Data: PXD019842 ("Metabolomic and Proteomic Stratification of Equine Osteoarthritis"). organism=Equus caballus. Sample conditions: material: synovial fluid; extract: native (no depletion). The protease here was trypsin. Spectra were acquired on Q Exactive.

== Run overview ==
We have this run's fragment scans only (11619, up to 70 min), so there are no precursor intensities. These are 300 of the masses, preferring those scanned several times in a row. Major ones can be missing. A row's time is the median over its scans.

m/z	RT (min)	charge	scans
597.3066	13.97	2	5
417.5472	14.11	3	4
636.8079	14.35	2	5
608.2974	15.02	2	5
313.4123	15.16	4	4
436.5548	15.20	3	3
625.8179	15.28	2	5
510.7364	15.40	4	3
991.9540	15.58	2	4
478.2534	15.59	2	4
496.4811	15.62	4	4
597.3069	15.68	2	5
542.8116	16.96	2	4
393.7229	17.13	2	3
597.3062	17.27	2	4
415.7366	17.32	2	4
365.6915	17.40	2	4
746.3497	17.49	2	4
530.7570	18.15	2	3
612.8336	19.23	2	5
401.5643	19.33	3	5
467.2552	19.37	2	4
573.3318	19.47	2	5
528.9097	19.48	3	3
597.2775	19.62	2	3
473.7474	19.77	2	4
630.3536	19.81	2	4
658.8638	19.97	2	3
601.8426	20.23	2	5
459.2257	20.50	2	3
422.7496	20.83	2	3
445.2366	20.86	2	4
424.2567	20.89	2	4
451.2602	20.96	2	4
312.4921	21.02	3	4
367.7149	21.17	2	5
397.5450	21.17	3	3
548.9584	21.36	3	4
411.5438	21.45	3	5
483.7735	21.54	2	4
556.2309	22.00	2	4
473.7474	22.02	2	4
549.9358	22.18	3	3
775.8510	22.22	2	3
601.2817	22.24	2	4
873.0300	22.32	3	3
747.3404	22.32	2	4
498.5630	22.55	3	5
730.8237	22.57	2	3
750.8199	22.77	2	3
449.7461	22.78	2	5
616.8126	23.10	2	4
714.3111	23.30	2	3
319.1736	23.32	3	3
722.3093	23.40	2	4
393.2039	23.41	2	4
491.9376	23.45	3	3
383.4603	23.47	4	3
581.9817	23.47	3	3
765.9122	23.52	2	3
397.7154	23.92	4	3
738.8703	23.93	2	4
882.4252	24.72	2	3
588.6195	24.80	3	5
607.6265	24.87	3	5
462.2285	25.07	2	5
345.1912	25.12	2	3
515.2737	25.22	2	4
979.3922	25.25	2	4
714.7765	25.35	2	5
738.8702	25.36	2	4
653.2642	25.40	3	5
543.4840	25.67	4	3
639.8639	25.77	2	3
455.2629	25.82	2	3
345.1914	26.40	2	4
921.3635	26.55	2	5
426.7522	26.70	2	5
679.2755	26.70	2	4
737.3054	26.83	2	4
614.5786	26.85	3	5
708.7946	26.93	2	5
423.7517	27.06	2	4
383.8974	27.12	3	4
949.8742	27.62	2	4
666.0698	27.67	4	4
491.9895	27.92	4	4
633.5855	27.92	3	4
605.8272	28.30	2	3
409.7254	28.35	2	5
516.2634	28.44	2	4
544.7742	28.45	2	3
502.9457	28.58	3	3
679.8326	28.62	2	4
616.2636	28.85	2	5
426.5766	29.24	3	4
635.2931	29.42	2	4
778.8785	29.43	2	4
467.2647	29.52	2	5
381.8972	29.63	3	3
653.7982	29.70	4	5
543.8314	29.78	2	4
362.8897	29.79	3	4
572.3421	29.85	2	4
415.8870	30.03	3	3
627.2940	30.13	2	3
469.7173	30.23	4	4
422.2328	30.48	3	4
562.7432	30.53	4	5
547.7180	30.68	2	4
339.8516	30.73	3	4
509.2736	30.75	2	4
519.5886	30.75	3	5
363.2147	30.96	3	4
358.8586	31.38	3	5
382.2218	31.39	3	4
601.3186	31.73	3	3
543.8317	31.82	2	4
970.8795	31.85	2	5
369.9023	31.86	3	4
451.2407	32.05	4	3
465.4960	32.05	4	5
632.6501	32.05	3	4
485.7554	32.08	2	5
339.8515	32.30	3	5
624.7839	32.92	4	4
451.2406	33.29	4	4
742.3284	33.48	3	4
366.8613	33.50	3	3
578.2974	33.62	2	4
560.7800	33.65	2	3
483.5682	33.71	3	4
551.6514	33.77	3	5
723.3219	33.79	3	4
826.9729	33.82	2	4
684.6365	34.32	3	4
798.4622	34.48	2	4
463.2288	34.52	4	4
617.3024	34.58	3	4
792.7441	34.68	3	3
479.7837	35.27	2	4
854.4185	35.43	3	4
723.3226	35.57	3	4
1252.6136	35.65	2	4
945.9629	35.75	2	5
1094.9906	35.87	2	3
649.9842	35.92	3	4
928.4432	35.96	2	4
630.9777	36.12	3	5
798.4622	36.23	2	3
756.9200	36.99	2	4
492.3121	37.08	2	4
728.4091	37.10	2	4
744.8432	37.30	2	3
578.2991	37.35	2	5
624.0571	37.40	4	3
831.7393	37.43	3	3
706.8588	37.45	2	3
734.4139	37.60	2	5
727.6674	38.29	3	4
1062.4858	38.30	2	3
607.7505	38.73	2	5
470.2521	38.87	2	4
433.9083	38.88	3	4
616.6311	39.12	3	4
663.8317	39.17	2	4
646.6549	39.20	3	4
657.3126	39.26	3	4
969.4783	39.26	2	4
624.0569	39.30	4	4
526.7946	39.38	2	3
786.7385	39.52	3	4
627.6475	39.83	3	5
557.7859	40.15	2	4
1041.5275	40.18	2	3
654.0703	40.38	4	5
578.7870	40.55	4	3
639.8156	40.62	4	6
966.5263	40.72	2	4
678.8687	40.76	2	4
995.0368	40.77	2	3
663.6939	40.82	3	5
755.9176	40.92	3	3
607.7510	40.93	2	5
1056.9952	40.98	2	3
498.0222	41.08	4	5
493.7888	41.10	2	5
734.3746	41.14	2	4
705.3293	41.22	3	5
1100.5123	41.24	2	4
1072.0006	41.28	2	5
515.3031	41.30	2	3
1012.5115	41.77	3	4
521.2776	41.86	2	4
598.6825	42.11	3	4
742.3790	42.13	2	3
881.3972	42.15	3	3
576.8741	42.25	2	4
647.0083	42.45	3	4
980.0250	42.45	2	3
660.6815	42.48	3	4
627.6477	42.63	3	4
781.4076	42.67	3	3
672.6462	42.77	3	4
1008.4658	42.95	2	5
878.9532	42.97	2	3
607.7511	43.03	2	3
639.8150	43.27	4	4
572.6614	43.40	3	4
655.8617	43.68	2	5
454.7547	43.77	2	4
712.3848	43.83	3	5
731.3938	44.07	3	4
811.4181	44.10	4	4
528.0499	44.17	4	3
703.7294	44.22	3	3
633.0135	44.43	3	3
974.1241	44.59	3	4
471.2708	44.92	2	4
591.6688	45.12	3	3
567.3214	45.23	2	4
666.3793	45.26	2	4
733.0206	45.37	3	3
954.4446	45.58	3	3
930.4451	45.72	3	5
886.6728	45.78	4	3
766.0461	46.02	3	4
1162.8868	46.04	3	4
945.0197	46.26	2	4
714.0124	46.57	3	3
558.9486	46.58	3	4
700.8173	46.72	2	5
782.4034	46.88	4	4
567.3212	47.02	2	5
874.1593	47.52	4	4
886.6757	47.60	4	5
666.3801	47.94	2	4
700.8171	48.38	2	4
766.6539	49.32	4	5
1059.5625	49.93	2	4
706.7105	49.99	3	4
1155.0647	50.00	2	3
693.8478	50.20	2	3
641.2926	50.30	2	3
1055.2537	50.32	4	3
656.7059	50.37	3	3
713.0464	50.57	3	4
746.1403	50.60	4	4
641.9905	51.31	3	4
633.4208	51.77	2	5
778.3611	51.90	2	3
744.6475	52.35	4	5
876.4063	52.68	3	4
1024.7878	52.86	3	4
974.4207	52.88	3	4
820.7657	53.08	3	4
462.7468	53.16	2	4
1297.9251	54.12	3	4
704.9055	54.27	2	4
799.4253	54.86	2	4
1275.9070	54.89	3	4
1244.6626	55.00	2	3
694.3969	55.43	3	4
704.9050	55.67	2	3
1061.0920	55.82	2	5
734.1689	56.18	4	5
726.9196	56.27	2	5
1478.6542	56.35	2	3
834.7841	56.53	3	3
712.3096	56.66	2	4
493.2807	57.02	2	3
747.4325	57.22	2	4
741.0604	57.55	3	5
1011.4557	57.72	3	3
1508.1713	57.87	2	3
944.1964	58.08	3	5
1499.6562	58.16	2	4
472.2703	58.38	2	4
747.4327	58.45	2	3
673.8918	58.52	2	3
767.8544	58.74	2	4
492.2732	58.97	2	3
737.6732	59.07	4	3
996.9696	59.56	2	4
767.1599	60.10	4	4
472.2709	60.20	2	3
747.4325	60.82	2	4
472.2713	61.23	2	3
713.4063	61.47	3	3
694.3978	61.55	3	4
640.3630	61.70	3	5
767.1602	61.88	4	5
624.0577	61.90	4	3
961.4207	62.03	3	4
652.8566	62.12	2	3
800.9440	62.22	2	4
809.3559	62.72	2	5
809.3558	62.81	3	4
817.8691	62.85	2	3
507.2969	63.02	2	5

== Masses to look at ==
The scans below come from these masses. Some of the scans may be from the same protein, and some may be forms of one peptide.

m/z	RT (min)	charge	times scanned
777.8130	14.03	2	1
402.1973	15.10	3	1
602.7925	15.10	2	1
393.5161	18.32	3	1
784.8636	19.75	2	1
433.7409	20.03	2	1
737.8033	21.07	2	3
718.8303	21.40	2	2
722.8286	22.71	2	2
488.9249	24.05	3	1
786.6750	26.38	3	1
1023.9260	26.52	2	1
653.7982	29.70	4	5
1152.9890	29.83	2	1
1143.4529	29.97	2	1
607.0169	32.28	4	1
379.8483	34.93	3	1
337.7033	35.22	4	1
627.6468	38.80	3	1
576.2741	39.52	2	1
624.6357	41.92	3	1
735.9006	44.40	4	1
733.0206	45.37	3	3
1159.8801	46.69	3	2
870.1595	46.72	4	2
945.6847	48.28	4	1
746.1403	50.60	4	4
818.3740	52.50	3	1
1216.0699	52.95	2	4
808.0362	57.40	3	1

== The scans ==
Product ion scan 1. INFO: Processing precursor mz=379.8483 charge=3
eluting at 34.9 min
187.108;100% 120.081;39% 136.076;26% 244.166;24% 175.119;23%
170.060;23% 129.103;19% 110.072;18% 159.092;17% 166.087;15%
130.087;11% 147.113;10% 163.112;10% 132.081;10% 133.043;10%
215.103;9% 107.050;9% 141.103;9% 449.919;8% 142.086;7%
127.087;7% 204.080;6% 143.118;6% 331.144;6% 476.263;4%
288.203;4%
Assigned peaks: nothing assigned
Assignment: unknown

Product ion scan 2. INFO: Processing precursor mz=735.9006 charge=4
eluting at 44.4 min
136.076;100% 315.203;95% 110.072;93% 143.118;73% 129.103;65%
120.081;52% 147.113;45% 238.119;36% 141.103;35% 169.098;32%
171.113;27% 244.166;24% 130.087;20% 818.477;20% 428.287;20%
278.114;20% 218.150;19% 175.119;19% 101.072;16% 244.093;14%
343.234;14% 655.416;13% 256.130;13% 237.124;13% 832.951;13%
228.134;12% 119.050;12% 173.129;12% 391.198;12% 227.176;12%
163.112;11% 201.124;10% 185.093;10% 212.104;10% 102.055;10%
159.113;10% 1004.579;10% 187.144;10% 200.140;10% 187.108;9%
Assigned peaks: nothing assigned
Assignment: unknown

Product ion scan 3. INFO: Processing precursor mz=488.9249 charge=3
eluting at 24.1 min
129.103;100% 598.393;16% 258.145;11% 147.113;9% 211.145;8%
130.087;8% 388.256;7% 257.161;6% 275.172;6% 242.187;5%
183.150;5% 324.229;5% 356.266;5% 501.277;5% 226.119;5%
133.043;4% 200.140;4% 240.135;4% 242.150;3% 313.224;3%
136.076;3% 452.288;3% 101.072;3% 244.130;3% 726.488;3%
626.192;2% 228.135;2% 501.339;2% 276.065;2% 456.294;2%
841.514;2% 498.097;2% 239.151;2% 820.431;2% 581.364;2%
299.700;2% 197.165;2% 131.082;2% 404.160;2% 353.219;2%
Assigned peaks: y1 +K (147.113), y2 +Q (275.172), y3 +L (388.256), y4 +L (501.339), y5 +P (598.393), y5 2+ (299.700), y6 +K (726.488), y7 +D (841.514), y8 2+ +C[Carbamidomethyl] (501.277), b2 +LK (242.187), b3 +A (313.224), y1-H2O (129.103), y1-NH3 (130.087), y2-H2O (257.161), y2-NH3 (258.145), y5-NH3 (581.364), int. PLL (324.229), int. C[Carbamidomethyl]DK (404.160), int. PLLQ (452.288), int. AC[Trioxidation]C[Carbamidomethyl]D (498.097), imm Q (101.072), imm C(cam) (133.043)
Assignment: LKAC[Trioxidation]C[Carbamidomethyl]DKPLLQK (prob. 90%)
From: Albumin (ALB, P35747)

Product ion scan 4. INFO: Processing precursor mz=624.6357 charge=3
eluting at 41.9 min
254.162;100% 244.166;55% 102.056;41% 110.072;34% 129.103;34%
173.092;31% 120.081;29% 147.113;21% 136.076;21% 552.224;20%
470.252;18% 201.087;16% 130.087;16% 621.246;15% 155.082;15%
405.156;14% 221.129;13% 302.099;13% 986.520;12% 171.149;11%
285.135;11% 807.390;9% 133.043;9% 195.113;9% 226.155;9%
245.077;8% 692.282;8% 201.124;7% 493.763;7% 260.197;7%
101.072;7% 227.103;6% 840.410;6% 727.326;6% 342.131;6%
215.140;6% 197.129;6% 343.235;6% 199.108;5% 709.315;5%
Assigned peaks: y1 +K (147.113), y2 +P (244.166), y3 +V (343.235), y7 (807.390), b2 +RP (254.162), b3 +C[Trioxidation] (405.156), b4 +F (552.224), y1-H2O (129.103), y1-NH3 (130.087), y2-H2O (226.155), b5-H2O (621.246), b6-H2O (692.282), int. VP (197.129), int. DE (245.077), int. DEG (302.099), imm E (102.056), imm F (120.081), imm Y (136.076)
Assignment: RPC[Trioxidation]FSALELDEGYVPK (prob. 40%) / other (prob. 60%)
From: Albumin (ALB, P35747), if the peptide is right

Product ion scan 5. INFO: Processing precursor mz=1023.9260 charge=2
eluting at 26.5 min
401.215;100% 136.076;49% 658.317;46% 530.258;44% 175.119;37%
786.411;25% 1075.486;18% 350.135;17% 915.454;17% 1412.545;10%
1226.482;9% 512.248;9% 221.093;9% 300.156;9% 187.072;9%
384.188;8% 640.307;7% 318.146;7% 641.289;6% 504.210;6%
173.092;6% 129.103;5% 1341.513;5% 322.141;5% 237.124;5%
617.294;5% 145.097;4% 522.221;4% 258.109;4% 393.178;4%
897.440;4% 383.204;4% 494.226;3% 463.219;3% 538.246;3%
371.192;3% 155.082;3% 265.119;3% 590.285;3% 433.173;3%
Assigned peaks: y1 +R (175.119), y3 +PE (401.215), y4 +E (530.258), y5 +Q (658.317), y6 +K (786.411), y7 +E (915.454), y8 +C[Carbamidomethyl] (1075.486), y8 2+ (538.246), y9 +C[Trioxidation] (1226.482), y10 +D (1341.513), y11 +A (1412.545), b2 +AT (173.092), b4 +YG (393.178), b5 +E (522.221), y3-H2O (383.204), y3-NH3 (384.188), y4-H2O (512.248), y5-H2O (640.307), y5-NH3 (641.289), y7-H2O (897.440), b2-H2O (155.082), b3-H2O (318.146), b5-H2O (504.210), b6-H2O (617.294), a2 (145.097), a5 (494.226), int. GE (187.072), int. YG (221.093), int. TY-CO (237.124), int. QE (258.109), int. TY (265.119), int. GEL (300.156), int. TYG (322.141), int. YGE (350.135), int. GELA (371.192), int. YGEL (463.219), imm Y (136.076)
Assignment: ATYGELADC[Trioxidation]C[Carbamidomethyl]EKQEPER (prob. 90%)
From: Albumin (ALB, P35747)

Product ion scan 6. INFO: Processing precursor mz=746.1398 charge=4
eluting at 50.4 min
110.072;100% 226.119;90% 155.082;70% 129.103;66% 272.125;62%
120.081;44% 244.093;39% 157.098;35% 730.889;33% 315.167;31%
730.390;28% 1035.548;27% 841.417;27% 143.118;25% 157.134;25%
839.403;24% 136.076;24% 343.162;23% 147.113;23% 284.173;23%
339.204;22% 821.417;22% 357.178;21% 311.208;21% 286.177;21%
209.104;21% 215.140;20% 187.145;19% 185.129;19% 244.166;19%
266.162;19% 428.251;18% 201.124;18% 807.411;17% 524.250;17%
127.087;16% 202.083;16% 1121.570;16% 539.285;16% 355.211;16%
Assigned peaks: nothing assigned
Assignment: unknown

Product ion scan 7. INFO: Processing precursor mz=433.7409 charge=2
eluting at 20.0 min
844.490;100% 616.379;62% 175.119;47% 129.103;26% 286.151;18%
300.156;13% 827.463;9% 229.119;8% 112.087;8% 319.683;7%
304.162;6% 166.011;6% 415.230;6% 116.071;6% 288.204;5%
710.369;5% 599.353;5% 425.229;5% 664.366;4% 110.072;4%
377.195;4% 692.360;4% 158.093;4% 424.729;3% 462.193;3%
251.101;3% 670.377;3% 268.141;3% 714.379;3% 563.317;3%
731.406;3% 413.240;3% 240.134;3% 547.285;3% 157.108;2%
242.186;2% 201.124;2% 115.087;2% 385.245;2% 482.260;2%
Assigned peaks: nothing assigned
Assignment: no peptide assigned

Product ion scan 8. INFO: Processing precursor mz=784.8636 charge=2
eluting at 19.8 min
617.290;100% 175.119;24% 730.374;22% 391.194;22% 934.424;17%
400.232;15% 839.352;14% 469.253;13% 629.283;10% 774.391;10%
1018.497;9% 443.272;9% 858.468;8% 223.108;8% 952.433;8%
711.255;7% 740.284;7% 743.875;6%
Assigned peaks: y1 +R (175.119), y3 +SE (391.194), y5 +PE (617.290), y6 +L (730.374), y7 +K (858.468), y8 +C[Carbamidomethyl] (1018.497), b4 (400.232), b6 +C[Trioxidation]C[Carbamidomethyl] (711.255), b7 +K (839.352), b8 +L (952.433), b8-H2O (934.424)
Assignment: VGSRC[Trioxidation]C[Carbamidomethyl]KLPESER (prob. 85%) / other (prob. 15%)
From: Albumin (ALB, P35747)

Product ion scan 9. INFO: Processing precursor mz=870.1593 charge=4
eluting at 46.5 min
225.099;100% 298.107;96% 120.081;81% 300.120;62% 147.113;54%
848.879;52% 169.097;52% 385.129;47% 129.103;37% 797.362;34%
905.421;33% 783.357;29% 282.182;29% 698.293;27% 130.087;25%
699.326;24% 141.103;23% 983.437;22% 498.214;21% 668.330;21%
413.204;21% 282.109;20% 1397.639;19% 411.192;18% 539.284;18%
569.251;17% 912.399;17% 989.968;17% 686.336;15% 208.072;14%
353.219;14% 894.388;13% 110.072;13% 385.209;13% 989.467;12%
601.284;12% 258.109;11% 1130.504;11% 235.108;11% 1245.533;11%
Assigned peaks: y1 +K (147.113), y2 +C[Trioxidation] (298.107), y3 +I (411.192), y5 +KE (668.330), y6 +D (783.357), y7 +E (912.399), y8 +A (983.437), y9 +F (1130.504), y10 +D (1245.533), b2 +SH (225.099), b3 +C[Carbamidomethyl] (385.129), b4 +I (498.214), b5 +A (569.251), b6 +E (698.293), b7 +V (797.362), b12 (1397.639), b12 2+ (699.326), b15 2+ +PSD (848.879), b16 2+ +L (905.421), b18 2+ +PA (989.467), y1-H2O (129.103), y1-NH3 (130.087), y7-H2O (894.388), int. PA-CO (141.103), int. PA (169.097), int. AAD (258.109), int. PSD-H2O (282.109), int. LPA (282.182), int. PSD (300.120), int. PALA (353.219), int. DLPS (413.204), int. PALAAD (539.284), imm H (110.072), imm F (120.081), b18 2+ 13C (989.968)
Assignment: SHC[Carbamidomethyl]IAEVKEDDLPSDLPALAADFAEDKEIC[Trioxidation]K (prob. 90%)
From: Albumin (ALB, P35747)

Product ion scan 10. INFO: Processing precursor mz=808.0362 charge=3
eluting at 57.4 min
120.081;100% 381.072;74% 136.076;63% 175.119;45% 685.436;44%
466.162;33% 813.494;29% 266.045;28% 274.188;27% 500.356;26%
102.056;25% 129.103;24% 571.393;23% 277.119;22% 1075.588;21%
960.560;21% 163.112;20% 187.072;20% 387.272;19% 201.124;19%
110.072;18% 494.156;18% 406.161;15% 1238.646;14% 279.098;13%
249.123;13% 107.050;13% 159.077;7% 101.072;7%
Assigned peaks: y1 +R (175.119), y2 +V (274.188), y3 +I (387.272), y4 +L (500.356), y5 +A (571.393), y6 +N (685.436), y7 +Q (813.494), y8 +F (960.560), y9 +D (1075.588), y10 +Y (1238.646), b2 +NC[Trioxidation] (266.045), b3 +D (381.072), b4 +L (494.156), a4 (466.162), int. GE-CO (159.077), int. GE (187.072), int. FE-CO (249.123), int. FE (277.119), int. YD (279.098), int. FEE (406.161), imm Q (101.072), imm E (102.056), imm F (120.081), imm Y (136.076)
Assignment: NC[Trioxidation]DLFEEVGEYDFQNALIVR (prob. 90%)
From: Albumin (ALB, P35747)

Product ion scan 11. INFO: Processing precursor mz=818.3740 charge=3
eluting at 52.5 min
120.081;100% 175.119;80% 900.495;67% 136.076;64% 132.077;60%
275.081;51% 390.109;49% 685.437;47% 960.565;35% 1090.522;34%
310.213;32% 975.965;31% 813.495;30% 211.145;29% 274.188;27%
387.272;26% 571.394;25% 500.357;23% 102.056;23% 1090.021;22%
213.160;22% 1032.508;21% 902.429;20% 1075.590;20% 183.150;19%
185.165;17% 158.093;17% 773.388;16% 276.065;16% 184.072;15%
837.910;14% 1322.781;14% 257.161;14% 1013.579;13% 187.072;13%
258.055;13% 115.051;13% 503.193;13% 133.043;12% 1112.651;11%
Against scan 10, this peptide measures about 31.01 Da heavier. The peaks in common include scan 10's y2, y3, y4, y5, y6, y7, y8 and y9.
Assigned peaks: y1 +R (175.119), y2 +V (274.188), y3 +I (387.272), y4 +L (500.357), y5 +A (571.394), y6 +N (685.437), y7 +Q (813.495), y8 +F (960.565), y9 +D (1075.590), y14 2+ (837.910), y15 2+ +E (902.429), y16 2+ +F (975.965), y17 2+ +L (1032.508), y18 2+ +D (1090.021), b2 +NC[Carbamidomethyl] (275.081), b3 +D (390.109), b4 +L (503.193), y1-NH3 (158.093), y2-NH3 (257.161), b2-NH3 (258.055), int. IV-CO (185.165), int. GE (187.072), int. IV (213.160), int. C[Carbamidomethyl]D (276.065), imm E (102.056), imm F (120.081), imm C(cam) (133.043), imm Y (136.076), y18 2+ 13C (1090.522)
Assignment: NC[Carbamidomethyl]DLFEEVGEYDFQNALIVR with a sodium ion in place of a proton (+21.982 Da) (unlocalised) (prob. 90%)
From: Albumin (ALB, P35747)

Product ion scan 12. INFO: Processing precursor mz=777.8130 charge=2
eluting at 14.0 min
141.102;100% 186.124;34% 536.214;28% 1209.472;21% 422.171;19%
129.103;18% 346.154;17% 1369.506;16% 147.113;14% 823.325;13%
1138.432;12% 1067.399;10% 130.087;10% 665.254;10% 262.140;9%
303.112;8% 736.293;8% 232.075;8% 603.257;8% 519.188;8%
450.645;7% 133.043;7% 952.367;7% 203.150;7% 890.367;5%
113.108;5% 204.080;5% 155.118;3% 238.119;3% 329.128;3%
Assigned peaks: y1 +K (147.113), y2 +D (262.140), y3 +C[Carbamidomethyl] (422.171), y4 +N (536.214), y5 +E (665.254), y6 +A (736.293), y7 +S (823.325), y8 +E (952.367), y9 +D (1067.399), y10 +A (1138.432), y11 +A (1209.472), y12 +C[Carbamidomethyl] (1369.506), b1 +[Carbamidomethyl]-K (186.124), b2 +C[Carbamidomethyl] (346.154), b5 +AAD (603.257), b8 +ESA (890.367), y1-H2O (129.103), y1-NH3 (130.087), y4-NH3 (519.188), b2-NH3 (329.128), int. C[Carbamidomethyl]A-CO (204.080), int. C[Carbamidomethyl]A (232.075), int. C[Carbamidomethyl]AA (303.112), imm C(cam) (133.043)
Assignment: [Carbamidomethyl]-KC[Carbamidomethyl]AADESAENC[Carbamidomethyl]DK (prob. 90%)
From: Albumin (ALB, P35747)

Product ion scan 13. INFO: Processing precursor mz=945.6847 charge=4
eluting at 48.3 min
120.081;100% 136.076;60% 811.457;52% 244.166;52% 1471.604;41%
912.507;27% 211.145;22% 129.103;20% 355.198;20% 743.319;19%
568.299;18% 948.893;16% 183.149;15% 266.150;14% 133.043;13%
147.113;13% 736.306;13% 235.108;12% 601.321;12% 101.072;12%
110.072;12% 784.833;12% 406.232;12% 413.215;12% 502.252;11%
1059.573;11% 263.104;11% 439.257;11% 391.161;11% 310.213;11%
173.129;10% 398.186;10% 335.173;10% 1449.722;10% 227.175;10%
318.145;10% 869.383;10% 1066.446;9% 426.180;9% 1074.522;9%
Assigned peaks: y1 +K (147.113), y2 +P (244.166), y4 +EE (502.252), y5 +V (601.321), y7 +PL (811.457), y7 2+ (406.232), y8 +T (912.507), y9 +F (1059.573), y12 +FDQ (1449.722), b18 2+ (948.893), y1-H2O (129.103), y3-H2O (355.198), int. PL-CO (183.149), int. PL (211.145), int. YA (235.108), int. FD (263.104), int. PPA (266.150), int. PLV (310.213), int. FDQ (391.161), int. PLVE (439.257), int. PLVEE (568.299), imm Q (101.072), imm F (120.081), imm Y (136.076)
Assignment: TYEATLEKCCAEADPPACYATVFDQFTPLVEEPK (prob. 90%)
From: a variant or close relative of Albumin (ALB, P35747)

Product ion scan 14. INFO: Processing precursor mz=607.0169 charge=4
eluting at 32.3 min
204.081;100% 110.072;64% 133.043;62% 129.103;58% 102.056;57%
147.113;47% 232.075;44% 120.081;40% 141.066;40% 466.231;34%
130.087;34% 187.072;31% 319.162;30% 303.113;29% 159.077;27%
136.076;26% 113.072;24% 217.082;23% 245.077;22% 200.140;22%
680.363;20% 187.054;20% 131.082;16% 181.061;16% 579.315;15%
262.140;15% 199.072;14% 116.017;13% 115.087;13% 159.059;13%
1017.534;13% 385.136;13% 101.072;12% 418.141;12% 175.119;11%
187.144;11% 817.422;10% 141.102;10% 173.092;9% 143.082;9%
Assigned peaks: y1 +K (147.113), y2 +D (262.140), y3 +G (319.162), y4 +F (466.231), y5 +L (579.315), y6 +T (680.363), y7 +H (817.422), y9 +SL (1017.534), b2 +C[Carbamidomethyl]A (232.075), b3 +A (303.113), b4 +D (418.141), y1-H2O (129.103), y1-NH3 (130.087), a1 (133.043), a2 (204.081), int. AA-CO (115.087), int. SA-CO (131.082), int. SA-H2O (141.066), int. AA (143.082), int. SA (159.077), int. AD (187.072), int. ES-H2O (199.072), int. ES (217.082), int. DE (245.077), imm E (102.056), imm H (110.072), imm F (120.081)
Assignment: C[Carbamidomethyl]AADESAENC[Carbamidomethyl]DK[Carbamidomethyl]SLHTLFGDK (prob. 25%) / C[Carbamidomethyl]AADESAE[Carbamidomethyl]NC[Carbamidomethyl]DKSLHTLFGDK (prob. 15%) / C[Carbamidomethyl]AADE[Carbamidomethyl]SAENC[Carbamidomethyl]DKSLHTLFGDK (prob. 15%) / C[Carbamidomethyl]AADESAENC[Carbamidomethyl]D[Carbamidomethyl]KSLHTLFGDK (prob. 10%) / other (prob. 35%)
The site of the modification is ambiguous.
From: Albumin (ALB, P35747), if the peptide is right

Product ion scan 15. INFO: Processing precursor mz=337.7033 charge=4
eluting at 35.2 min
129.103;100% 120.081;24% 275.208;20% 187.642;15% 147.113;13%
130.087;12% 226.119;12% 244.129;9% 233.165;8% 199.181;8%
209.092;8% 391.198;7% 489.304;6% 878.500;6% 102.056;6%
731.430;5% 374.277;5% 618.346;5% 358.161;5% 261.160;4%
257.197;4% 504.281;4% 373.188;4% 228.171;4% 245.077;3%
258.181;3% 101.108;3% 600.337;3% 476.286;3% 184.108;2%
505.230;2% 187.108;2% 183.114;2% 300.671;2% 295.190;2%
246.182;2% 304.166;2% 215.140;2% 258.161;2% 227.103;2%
Assigned peaks: y1 +K (147.113), y2 +K (275.208), y3 +V (374.277), y3 2+ (187.642), y4 +D (489.304), y5 +E (618.346), y6 +L (731.430), y7 +F (878.500), y1-H2O (129.103), y1-NH3 (130.087), y2-H2O (257.197), y2-NH3 (258.181), b5-NH3 (600.337), b5-NH3 2+ (300.671), a2 (199.181), int. LED (358.161), int. DKF (391.198), int. LDKF (504.281), int. FLED (505.230), imm K (101.108), imm E (102.056), imm F (120.081)
Assignment: LLDKFLEDVKK (prob. 99%)
From: Alpha-1-antiproteinase 2 (P38029)

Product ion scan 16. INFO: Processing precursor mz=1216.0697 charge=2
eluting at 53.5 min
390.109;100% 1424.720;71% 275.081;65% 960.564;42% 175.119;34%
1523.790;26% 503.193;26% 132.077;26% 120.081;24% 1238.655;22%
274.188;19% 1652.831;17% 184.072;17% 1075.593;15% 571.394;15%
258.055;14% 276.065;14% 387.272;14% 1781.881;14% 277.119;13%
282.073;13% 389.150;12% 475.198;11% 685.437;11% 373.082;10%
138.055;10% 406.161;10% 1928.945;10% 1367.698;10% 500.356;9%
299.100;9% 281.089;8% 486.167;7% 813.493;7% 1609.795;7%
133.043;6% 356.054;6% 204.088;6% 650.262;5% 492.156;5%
Relative to scan 10, this peptide measures about 9.04 Da heavier. The peaks in common include scan 10's y3, y4, y5, y6, y7, y8, y9 and y10. Moved by the same mass: that scan's b2 to 275.081, b3 to 390.109, b4 to 503.193.
Assigned peaks: y1 +R (175.119), y2 +V (274.188), y3 +I (387.272), y4 +L (500.356), y5 +A (571.394), y6 +N (685.437), y7 +Q (813.493), y8 +F (960.564), y9 +D (1075.593), y10 +Y (1238.655), y11 +E (1367.698), y12 +G (1424.720), y13 +V (1523.790), y14 +E (1652.831), y15 +E (1781.881), y16 +F (1928.945), b2 +NC[Carbamidomethyl] (275.081), b3 +D (390.109), b4 +L (503.193), b5 +F (650.262), b2-NH3 (258.055), b3-NH3 (373.082), b4-NH3 (486.167), a4 (475.198), int. C[Carbamidomethyl]D (276.065), int. FE (277.119), int. C[Carbamidomethyl]DL (389.150), int. FEE (406.161), imm F (120.081), imm C(cam) (133.043)
Assignment: NC[Carbamidomethyl]DLFEEVGEYDFQNALIVR (prob. 99%)
From: Albumin (ALB, P35747)

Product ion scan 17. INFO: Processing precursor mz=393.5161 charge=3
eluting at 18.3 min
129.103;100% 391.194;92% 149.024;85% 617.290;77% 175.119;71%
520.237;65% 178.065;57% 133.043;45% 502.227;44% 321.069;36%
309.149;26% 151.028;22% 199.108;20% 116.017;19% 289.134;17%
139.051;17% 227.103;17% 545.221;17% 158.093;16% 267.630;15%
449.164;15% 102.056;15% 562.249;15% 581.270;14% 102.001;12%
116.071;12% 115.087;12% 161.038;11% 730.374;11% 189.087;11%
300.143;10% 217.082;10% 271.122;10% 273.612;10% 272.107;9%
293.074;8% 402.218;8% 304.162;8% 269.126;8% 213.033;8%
Compared with scan 8, this peptide measures about 390.19 Da lighter. Recurring here: scan 8's y1, y3, y5 and y6. Moved by the same mass: that scan's b6 to 321.069 (b2 here), b7 to 449.164 (b3 here), b8 to 562.249 (b4 here).
Assigned peaks: y1 +R (175.119), y2 +E (304.162), y3 +S (391.194), y4 +E (520.237), y5 +P (617.290), y5 2+ (309.149), y6 +L (730.374), b2 +C[Carbamidomethyl]C[Carbamidomethyl] (321.069), b3 +K (449.164), b4 +L (562.249), y1-NH3 (158.093), y4-H2O (502.227), y5-H2O 2+ (300.143), b4-NH3 (545.221), a1 (133.043), a2 (293.074), int. ES-CO (189.087), int. PE-CO (199.108), int. ES (217.082), int. PE (227.103), int. C[Carbamidomethyl]K (289.134), int. C[Carbamidomethyl]KL (402.218), imm E (102.056)
Assignment: C[Carbamidomethyl]C[Carbamidomethyl]KLPESER (prob. 99%)
From: Albumin (ALB, P35747)

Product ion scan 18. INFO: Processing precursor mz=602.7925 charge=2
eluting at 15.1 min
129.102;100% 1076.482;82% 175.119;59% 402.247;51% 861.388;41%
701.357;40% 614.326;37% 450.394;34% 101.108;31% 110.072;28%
Assigned peaks: y1 +R (175.119), y3 +VQ (402.247), y5 +PD (614.326), y6 +S (701.357), y7 +C[Carbamidomethyl] (861.388), y9 +SQ (1076.482), a1 (101.108)
Assignment: KSQC[Carbamidomethyl]SPDVQR (prob. 99%)
From: Catalase (CAT, F7D854)

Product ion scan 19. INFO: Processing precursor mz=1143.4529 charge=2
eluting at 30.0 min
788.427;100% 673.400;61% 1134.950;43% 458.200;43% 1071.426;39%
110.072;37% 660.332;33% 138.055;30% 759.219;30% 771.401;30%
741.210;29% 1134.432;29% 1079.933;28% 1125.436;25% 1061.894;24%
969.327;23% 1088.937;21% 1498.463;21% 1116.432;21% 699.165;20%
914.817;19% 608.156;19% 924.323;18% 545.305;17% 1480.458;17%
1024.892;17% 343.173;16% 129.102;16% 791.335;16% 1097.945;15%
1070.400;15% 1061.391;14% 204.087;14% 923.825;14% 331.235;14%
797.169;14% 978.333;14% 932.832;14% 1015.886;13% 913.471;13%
Assigned peaks: y3 +LAK (331.235), y6 +RAD (673.400), y7 +D (788.427), b6 (759.219), b12 (1498.463), b16 2+ (978.333), b18 2+ +LA (1070.400), y1-H2O (129.102), y7-NH3 (771.401), b6-H2O (741.210), b12-H2O (1480.458), b16-H2O 2+ (969.327), b18-H2O 2+ (1061.391), b18-NH3 2+ (1061.894), parent-H2O 2+ (1134.432), parent-NH3 2+ (1134.950), int. DRA (343.173), int. ADDR (458.200), imm H (110.072)
Assignment: EC[Carbamidomethyl]C[Carbamidomethyl]HGDLLEC[Carbamidomethyl]ADDRADLAK with a calcium ion in place of two protons (+37.947 Da) (unlocalised) (prob. 40%) / other (prob. 60%)
From: Albumin (ALB, P35747), if the peptide is right

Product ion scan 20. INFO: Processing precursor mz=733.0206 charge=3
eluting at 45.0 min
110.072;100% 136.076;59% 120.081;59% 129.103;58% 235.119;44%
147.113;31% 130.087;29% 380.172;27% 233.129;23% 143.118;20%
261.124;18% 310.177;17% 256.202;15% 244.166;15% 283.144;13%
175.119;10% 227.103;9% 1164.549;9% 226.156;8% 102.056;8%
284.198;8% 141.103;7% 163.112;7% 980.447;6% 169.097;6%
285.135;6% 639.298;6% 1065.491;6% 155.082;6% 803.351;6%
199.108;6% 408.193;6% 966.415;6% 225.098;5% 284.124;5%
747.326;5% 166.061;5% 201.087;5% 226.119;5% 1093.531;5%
Assigned peaks: nothing assigned
Assignment: no peptide assigned

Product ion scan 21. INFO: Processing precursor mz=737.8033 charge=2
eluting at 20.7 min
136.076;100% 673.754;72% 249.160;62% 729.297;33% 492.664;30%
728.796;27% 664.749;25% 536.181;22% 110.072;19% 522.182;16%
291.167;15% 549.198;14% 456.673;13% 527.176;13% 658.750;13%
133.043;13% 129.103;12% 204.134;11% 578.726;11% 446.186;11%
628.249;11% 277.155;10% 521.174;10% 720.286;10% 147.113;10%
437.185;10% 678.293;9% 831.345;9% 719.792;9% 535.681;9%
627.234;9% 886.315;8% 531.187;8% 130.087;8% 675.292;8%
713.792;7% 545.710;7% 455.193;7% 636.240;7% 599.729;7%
Assigned peaks: y1 +K (147.113), y2 +G (204.134), y3 +S (291.167), y8 2+ (455.193), y10 2+ +C[Carbamidomethyl]E (599.729), b2 +YI (277.155), b3 +C[Carbamidomethyl] (437.185), b6 +EHQ (831.345), b7 2+ +D[Cation:Ca] (492.664), b8 2+ +S (536.181), b10 2+ +IS (636.240), b11 2+ +G (664.749), y1-H2O (129.103), y1-NH3 (130.087), y6-NH3 (627.234), y8-H2O 2+ (446.186), b8-H2O 2+ (527.176), a2 (249.160), parent-H2O 2+ (728.796), imm H (110.072), imm C(cam) (133.043), imm Y (136.076), parent-H2O 2+ 13C (729.297)
Assignment: YIC[Carbamidomethyl]EHQDSISGK plus a calcium ion in place of two protons (+37.947 Da), site not determined (prob. 90%)
From: Albumin (ALB, P35747)

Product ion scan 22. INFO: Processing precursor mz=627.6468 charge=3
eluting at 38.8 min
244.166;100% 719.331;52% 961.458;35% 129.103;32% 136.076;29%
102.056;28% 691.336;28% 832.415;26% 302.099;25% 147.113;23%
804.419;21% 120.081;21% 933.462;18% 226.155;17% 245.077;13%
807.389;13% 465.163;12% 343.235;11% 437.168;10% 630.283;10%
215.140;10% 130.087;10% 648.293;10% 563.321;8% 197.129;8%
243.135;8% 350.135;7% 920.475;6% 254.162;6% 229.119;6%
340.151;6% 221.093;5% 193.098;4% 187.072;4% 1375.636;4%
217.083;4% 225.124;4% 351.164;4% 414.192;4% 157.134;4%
Assigned peaks: y1 +K (147.113), y2 +P (244.166), y3 +V (343.235), y5 +GY (563.321), y7 +DE (807.389), y8 +L (920.475), b2 +RP (254.162), b3 +C[Carbamidomethyl] (414.192), b5 +FS (648.293), b6 +A (719.331), b7 +L (832.415), b8 +E (961.458), b12 (1375.636), y1-H2O (129.103), y1-NH3 (130.087), y2-H2O (226.155), b5-H2O (630.283), b6-H2O 2+ (351.164), a6 (691.336), a7 (804.419), a8 (933.462), int. EG (187.072), int. GY-CO (193.098), int. VP (197.129), int. LE-CO (215.140), int. DE-CO (217.083), int. GY (221.093), int. LE-H2O (225.124), int. LD (229.119), int. LE (243.135), int. DE (245.077), int. DEG (302.099), int. EGY (350.135), int. DEGY (465.163), imm E (102.056), imm F (120.081), imm Y (136.076)
Assignment: RPC[Carbamidomethyl]FSALELDEGYVPK (prob. 99%)
From: Albumin (ALB, P35747)

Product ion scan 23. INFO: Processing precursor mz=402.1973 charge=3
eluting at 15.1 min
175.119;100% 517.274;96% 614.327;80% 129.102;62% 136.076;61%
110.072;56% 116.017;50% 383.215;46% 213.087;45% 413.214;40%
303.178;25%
Assigned peaks: y1 +R (175.119), y2 +Q (303.178), y4 +DV (517.274), y5 +P (614.327), int. PD (213.087)
Assignment: KSQC[Carbamidomethyl]SPDVQR (prob. 90%)
From: Catalase (CAT, F7D854)

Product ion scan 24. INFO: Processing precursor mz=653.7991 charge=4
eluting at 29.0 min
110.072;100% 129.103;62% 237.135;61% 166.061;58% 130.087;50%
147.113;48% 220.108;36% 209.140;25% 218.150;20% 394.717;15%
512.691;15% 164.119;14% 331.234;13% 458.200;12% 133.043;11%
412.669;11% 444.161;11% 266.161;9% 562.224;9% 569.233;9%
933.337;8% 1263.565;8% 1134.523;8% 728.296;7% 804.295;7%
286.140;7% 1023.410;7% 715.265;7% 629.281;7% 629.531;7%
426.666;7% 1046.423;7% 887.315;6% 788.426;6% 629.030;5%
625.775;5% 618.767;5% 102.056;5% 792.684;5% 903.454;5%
Assigned peaks: y1 +K (147.113), y2 +A (218.150), y3 +L (331.234), y7 (788.426), y7 2+ (394.717), y8 +D (903.454), y10 +C[Carbamidomethyl]A (1134.523), y11 +E (1263.565), y20 3+ (792.684), y21 4+ +H (629.030), b2 +VH (237.135), b9 2+ (562.224), b10 2+ +L (618.767), y1-H2O (129.103), y1-NH3 (130.087), a2 (209.140), int. HK (266.161), int. GDL (286.140), int. ADDR (458.200), imm E (102.056), imm H (110.072), imm C(cam) (133.043), y21 4+ 13C (629.281), y21 4+ 13C2 (629.531)
Assignment: VHKEC[Carbamidomethyl]C[Carbamidomethyl]HGDLLEC[Carbamidomethyl]ADDRADLAK (prob. 90%)
From: Albumin (ALB, P35747)

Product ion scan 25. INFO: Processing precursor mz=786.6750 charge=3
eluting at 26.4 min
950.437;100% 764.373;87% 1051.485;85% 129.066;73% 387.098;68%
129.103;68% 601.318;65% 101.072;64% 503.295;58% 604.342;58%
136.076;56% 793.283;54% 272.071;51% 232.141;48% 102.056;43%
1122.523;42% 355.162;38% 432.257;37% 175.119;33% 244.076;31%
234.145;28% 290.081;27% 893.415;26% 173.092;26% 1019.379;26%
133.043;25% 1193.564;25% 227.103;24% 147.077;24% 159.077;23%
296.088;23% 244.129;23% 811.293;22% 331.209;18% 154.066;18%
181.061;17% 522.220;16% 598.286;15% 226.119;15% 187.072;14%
Assigned peaks: y1 +R (175.119), y2 +G (232.141), y3 +V (331.209), y4 +T (432.257), y5 +A (503.295), y6 +T (604.342), y7 +C[Carbamidomethyl] (764.373), y8 +E (893.415), y9 +G (950.437), y10 +T (1051.485), y11 +A (1122.523), y12 +A (1193.564), b2 +EC[Carbamidomethyl] (290.081), b6 (811.293), b2-H2O (272.071), b3-H2O (387.098), b6-H2O (793.283), b8-H2O (1019.379), a1 (102.056), int. TG (159.077), int. AT (173.092), int. GE (187.072), int. PE (227.103), int. KD (244.129), int. PEQ (355.162), int. DYKD (522.220), int. PEQAAT (598.286), imm Q (101.072), imm C(cam) (133.043), imm Y (136.076)
Assignment: EC[Carbamidomethyl]DYKDPEQAATGEC[Carbamidomethyl]TATVGR (prob. 99%)
From: Thiol proteinase inhibitor (KNG1, F7C0D9)

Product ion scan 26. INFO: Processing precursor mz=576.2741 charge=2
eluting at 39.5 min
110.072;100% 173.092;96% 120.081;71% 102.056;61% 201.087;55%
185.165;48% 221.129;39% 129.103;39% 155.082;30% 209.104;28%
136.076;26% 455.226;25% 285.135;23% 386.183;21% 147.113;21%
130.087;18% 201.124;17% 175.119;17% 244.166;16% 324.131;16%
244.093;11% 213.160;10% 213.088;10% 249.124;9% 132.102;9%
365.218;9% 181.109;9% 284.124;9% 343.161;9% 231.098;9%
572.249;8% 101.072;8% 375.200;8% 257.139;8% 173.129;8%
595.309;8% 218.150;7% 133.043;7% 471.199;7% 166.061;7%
Assigned peaks: y1 +I (132.102), y4 +HAD (455.226), b2 +AE (201.087), b3-H2O (284.124), a2 (173.092), int. HAD (324.131), int. TFH (386.183), int. FHAD (471.199), imm E (102.056), imm H (110.072), imm F (120.081)
Assignment: AETFTFHADI (prob. 35%) / other (prob. 65%)
From: Albumin (ALB, P35747), if the peptide is right

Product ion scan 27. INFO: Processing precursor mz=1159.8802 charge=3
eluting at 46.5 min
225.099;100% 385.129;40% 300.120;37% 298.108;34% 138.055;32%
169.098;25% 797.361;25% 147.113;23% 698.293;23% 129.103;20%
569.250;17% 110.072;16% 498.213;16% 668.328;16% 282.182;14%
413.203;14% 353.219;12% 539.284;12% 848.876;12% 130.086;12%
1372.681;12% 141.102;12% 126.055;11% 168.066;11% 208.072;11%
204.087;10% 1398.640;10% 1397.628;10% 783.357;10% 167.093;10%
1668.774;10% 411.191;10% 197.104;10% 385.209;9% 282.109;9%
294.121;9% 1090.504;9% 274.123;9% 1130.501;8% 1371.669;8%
Same neutral mass as scan 9, in a different charge state and at about the same time. The peaks in common include that scan's b12, b15 2+, y1, y2, y3, y5, y6 and y9.
Assigned peaks: y1 +K (147.113), y2 +C[Trioxidation] (298.108), y3 +I (411.191), y5 +KE (668.328), y6 +D (783.357), y9 +FAE (1130.501), y15 (1668.774), b2 +SH (225.099), b3 +C[Carbamidomethyl] (385.129), b4 +I (498.213), b5 +A (569.250), b6 +E (698.293), b7 +V (797.361), b12 (1397.628), b15 2+ +PSD (848.876), y1-H2O (129.103), y1-NH3 (130.086), a2 (197.104), int. PA-CO (141.102), int. PA (169.098), int. C[Carbamidomethyl]I (274.123), int. PSD-H2O (282.109), int. LPA (282.182), int. PSD (300.120), int. PALA (353.219), int. DLPS (413.203), int. PALAAD (539.284), imm H (110.072), b12 13C (1398.640)
Assignment: SHC[Carbamidomethyl]IAEVKEDDLPSDLPALAADFAEDKEIC[Trioxidation]K (prob. 90%)
From: Albumin (ALB, P35747)

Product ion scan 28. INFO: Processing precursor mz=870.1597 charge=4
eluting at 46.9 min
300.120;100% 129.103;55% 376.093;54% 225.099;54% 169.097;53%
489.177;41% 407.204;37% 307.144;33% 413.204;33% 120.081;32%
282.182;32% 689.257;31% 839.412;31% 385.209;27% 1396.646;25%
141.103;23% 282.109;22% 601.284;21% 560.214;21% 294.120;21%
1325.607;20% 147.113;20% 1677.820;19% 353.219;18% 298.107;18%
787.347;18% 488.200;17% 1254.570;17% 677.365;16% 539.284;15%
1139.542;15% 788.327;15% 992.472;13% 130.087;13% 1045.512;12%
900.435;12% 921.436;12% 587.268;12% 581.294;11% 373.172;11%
Assigned peaks: y1 +K (147.113), y2 +C[Carbamidomethyl] (307.144), y5 +KEI (677.365), y7 +ED (921.436), y8 +A (992.472), y9 +F (1139.542), y10 +D (1254.570), y11 +A (1325.607), y12 +A (1396.646), y15 +PAL (1677.820), y15 2+ (839.412), y19 2+ (1045.512), b2 +SH (225.099), b3 +C[Trioxidation] (376.093), b4 +I (489.177), b5 +A (560.214), b6 +E (689.257), b7 +V (788.327), y1-H2O (129.103), y1-NH3 (130.087), int. PA-CO (141.103), int. PA (169.097), int. PSD-H2O (282.109), int. LPA (282.182), int. PSD (300.120), int. PALA (353.219), int. KED (373.172), int. DLPS (413.204), int. KEDD (488.200), int. PALAAD (539.284), int. PSDLPA (581.294), imm F (120.081)
Assignment: SHC[Trioxidation]IAEVKEDDLPSDLPALAADFAEDKEIC[Carbamidomethyl]K (prob. 90%)
From: Albumin (ALB, P35747)

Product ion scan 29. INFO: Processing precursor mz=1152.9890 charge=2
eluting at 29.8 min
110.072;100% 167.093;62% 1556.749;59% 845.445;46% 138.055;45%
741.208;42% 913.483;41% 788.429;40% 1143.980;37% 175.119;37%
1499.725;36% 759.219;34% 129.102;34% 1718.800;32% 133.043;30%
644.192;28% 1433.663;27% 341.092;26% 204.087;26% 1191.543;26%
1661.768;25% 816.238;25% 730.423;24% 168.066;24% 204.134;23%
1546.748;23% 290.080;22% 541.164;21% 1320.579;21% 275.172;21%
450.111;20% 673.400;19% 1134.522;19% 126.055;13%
Assigned peaks: nothing assigned
Assignment: unassigned

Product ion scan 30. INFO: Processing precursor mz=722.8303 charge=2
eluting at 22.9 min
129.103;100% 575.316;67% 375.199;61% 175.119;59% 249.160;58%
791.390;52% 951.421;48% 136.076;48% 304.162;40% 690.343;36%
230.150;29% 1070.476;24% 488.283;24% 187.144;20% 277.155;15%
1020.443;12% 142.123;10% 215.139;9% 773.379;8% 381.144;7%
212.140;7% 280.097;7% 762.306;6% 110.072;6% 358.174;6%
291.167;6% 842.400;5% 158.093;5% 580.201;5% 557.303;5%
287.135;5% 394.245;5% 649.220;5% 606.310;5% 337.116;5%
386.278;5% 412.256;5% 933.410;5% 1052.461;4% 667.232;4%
Assigned peaks: y1 +R (175.119), y2 +E (304.162), y3 +A (375.199), y4 +L (488.283), y5 +S (575.316), y6 +D (690.343), y7 +T (791.390), y8 +C[Carbamidomethyl] (951.421), b2 +IT (215.139), y1-NH3 (158.093), y2-NH3 (287.135), y3-NH3 (358.174), y5-H2O (557.303), y7-H2O (773.379), y8-H2O (933.410), a2 (187.144), int. TK-H2O (212.140), int. TK (230.150), int. KC[Trioxidation] (280.097), int. TKC[Trioxidation] (381.144)
Assignment: ITKC[Trioxidation]C[Carbamidomethyl]TDSLAER (prob. 60%) / other (prob. 40%)
From: Albumin (ALB, P35747), if the peptide is right

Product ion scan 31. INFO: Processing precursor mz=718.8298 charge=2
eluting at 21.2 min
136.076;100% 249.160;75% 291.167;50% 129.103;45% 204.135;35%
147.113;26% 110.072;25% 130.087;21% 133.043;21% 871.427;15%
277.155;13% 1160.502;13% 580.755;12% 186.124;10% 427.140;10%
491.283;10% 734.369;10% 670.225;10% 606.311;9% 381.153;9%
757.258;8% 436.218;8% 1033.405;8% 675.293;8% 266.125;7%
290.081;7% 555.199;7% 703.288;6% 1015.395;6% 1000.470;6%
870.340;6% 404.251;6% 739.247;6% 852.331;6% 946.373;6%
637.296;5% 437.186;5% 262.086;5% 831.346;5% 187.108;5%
Compared with scan 21, this peptide measures about 37.95 Da lighter. The peaks in common include scan 21's b2, b3, b6, y1, y2 and y3. Moved by the same mass, divided by the ion's charge: that scan's y8 2+ to 436.218, y10 2+ to 580.755.
Assigned peaks: y1 +K (147.113), y2 +G (204.135), y3 +S (291.167), y4 +I (404.251), y5 +S (491.283), y6 +D (606.311), y7 +Q (734.369), y8 +H (871.427), y8 2+ (436.218), y9 +E (1000.470), y10 +C[Carbamidomethyl] (1160.502), y10 2+ (580.755), y11 2+ +I (637.296), b2 +YI (277.155), b3 +C[Carbamidomethyl] (437.186), b5 +EH (703.288), b6 +Q (831.346), b7 +D (946.373), b8 +S (1033.405), y1-H2O (129.103), y1-NH3 (130.087), y2-H2O (186.124), y2-NH3 (187.108), b8-H2O (1015.395), a2 (249.160), a5 (675.293), int. C[Carbamidomethyl]E-CO (262.086), int. HQ (266.125), int. C[Carbamidomethyl]E (290.081), int. HQD (381.153), int. C[Carbamidomethyl]EH (427.140), int. C[Carbamidomethyl]EHQ (555.199), imm H (110.072), imm C(cam) (133.043), imm Y (136.076)
Assignment: YIC[Carbamidomethyl]EHQDSISGK (prob. 99%)
From: Albumin (ALB, P35747)

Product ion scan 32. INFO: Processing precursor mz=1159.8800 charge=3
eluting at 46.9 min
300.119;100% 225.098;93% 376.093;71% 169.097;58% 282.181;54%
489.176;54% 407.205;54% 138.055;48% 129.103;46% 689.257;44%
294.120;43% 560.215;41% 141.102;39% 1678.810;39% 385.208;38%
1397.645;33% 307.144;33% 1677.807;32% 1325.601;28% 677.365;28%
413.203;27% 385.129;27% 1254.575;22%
Assigned peaks: y2 +C[Carbamidomethyl]K (307.144), y5 +KEI (677.365), y10 (1254.575), y11 +A (1325.601), y15 (1677.807), b2 +SH (225.098), b3 +C[Trioxidation] (376.093), b4 +I (489.176), b5 +A (560.215), b6 +E (689.257), y1-H2O (129.103), int. PA-CO (141.102), int. PA (169.097), int. LPA (282.181), int. PSD (300.119), int. DLPS (413.203), y15 13C (1678.810)
Assignment: SHC[Trioxidation]IAEVKEDDLPSDLPALAADFAEDKEIC[Carbamidomethyl]K (prob. 40%) / other (prob. 60%)
From: Albumin (ALB, P35747), if the peptide is right

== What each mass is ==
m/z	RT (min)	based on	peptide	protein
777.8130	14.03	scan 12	[Carbamidomethyl]-KC[Carbamidomethyl]AADESAENC[Carbamidomethyl]DK	ALB
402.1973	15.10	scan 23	KSQC[Carbamidomethyl]SPDVQR	CAT
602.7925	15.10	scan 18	KSQC[Carbamidomethyl]SPDVQR	CAT
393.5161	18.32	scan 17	C[Carbamidomethyl]C[Carbamidomethyl]KLPESER	ALB
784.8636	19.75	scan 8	VGSRC[Trioxidation]C[Carbamidomethyl]KLPESER	ALB
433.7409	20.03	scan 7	unlabelled	-
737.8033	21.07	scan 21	YIC[Carbamidomethyl]EHQDSISGK with a calcium ion in place of two protons (+37.947 Da) (unlocalised)	ALB
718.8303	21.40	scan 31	YIC[Carbamidomethyl]EHQDSISGK	ALB
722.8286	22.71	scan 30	ITKC[Trioxidation]C[Carbamidomethyl]TDSLAER (uncertain)	ALB, if the peptide is right
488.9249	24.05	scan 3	LKAC[Trioxidation]C[Carbamidomethyl]DKPLLQK	ALB
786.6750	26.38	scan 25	EC[Carbamidomethyl]DYKDPEQAATGEC[Carbamidomethyl]TATVGR	KNG1
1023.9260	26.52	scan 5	ATYGELADC[Trioxidation]C[Carbamidomethyl]EKQEPER	ALB
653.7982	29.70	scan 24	VHKEC[Carbamidomethyl]C[Carbamidomethyl]HGDLLEC[Carbamidomethyl]ADDRADLAK	ALB
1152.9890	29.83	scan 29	unlabelled	-
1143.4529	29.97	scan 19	EC[Carbamidomethyl]C[Carbamidomethyl]HGDLLEC[Carbamidomethyl]ADDRADLAK with a calcium ion in place of two protons (+37.947 Da); the site is not settled (only a guess)	ALB, if the peptide is right
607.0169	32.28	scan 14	C[Carbamidomethyl]AADESAENC[Carbamidomethyl]DK[Carbamidomethyl]SLHTLFGDK (only a guess)	ALB, if the peptide is right
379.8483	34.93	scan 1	unlabelled	-
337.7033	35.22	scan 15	LLDKFLEDVKK	Alpha-1-antiproteinase 2 (P38029)
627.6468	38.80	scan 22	RPC[Carbamidomethyl]FSALELDEGYVPK	ALB
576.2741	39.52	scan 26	AETFTFHADI (only a guess)	ALB, if the peptide is right
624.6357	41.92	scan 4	RPC[Trioxidation]FSALELDEGYVPK (only a guess)	ALB, if the peptide is right
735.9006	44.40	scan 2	unlabelled	-
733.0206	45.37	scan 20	unlabelled	-
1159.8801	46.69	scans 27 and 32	SHC[Carbamidomethyl]IAEVKEDDLPSDLPALAADFAEDKEIC[Trioxidation]K	ALB
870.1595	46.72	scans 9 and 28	SHC[Trioxidation]IAEVKEDDLPSDLPALAADFAEDKEIC[Carbamidomethyl]K	ALB
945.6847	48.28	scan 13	TYEATLEKCCAEADPPACYATVFDQFTPLVEEPK	a variant or close relative of ALB
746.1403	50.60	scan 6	unlabelled	-
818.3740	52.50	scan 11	NC[Carbamidomethyl]DLFEEVGEYDFQNALIVR plus a sodium ion in place of a proton (+21.982 Da), site not determined	ALB
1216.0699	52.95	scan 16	NC[Carbamidomethyl]DLFEEVGEYDFQNALIVR	ALB
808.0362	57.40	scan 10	NC[Trioxidation]DLFEEVGEYDFQNALIVR	ALB

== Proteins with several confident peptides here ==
- Scans 3, 5, 8, 9, 10, 11, 12, 13, 16, 17, 21, 22, 24, 27, 28 and 31: 11 peptides of Albumin (ALB, P35747) or of its close relatives. Scans 4, 14, 19, 26, 30 and 32 may belong here too.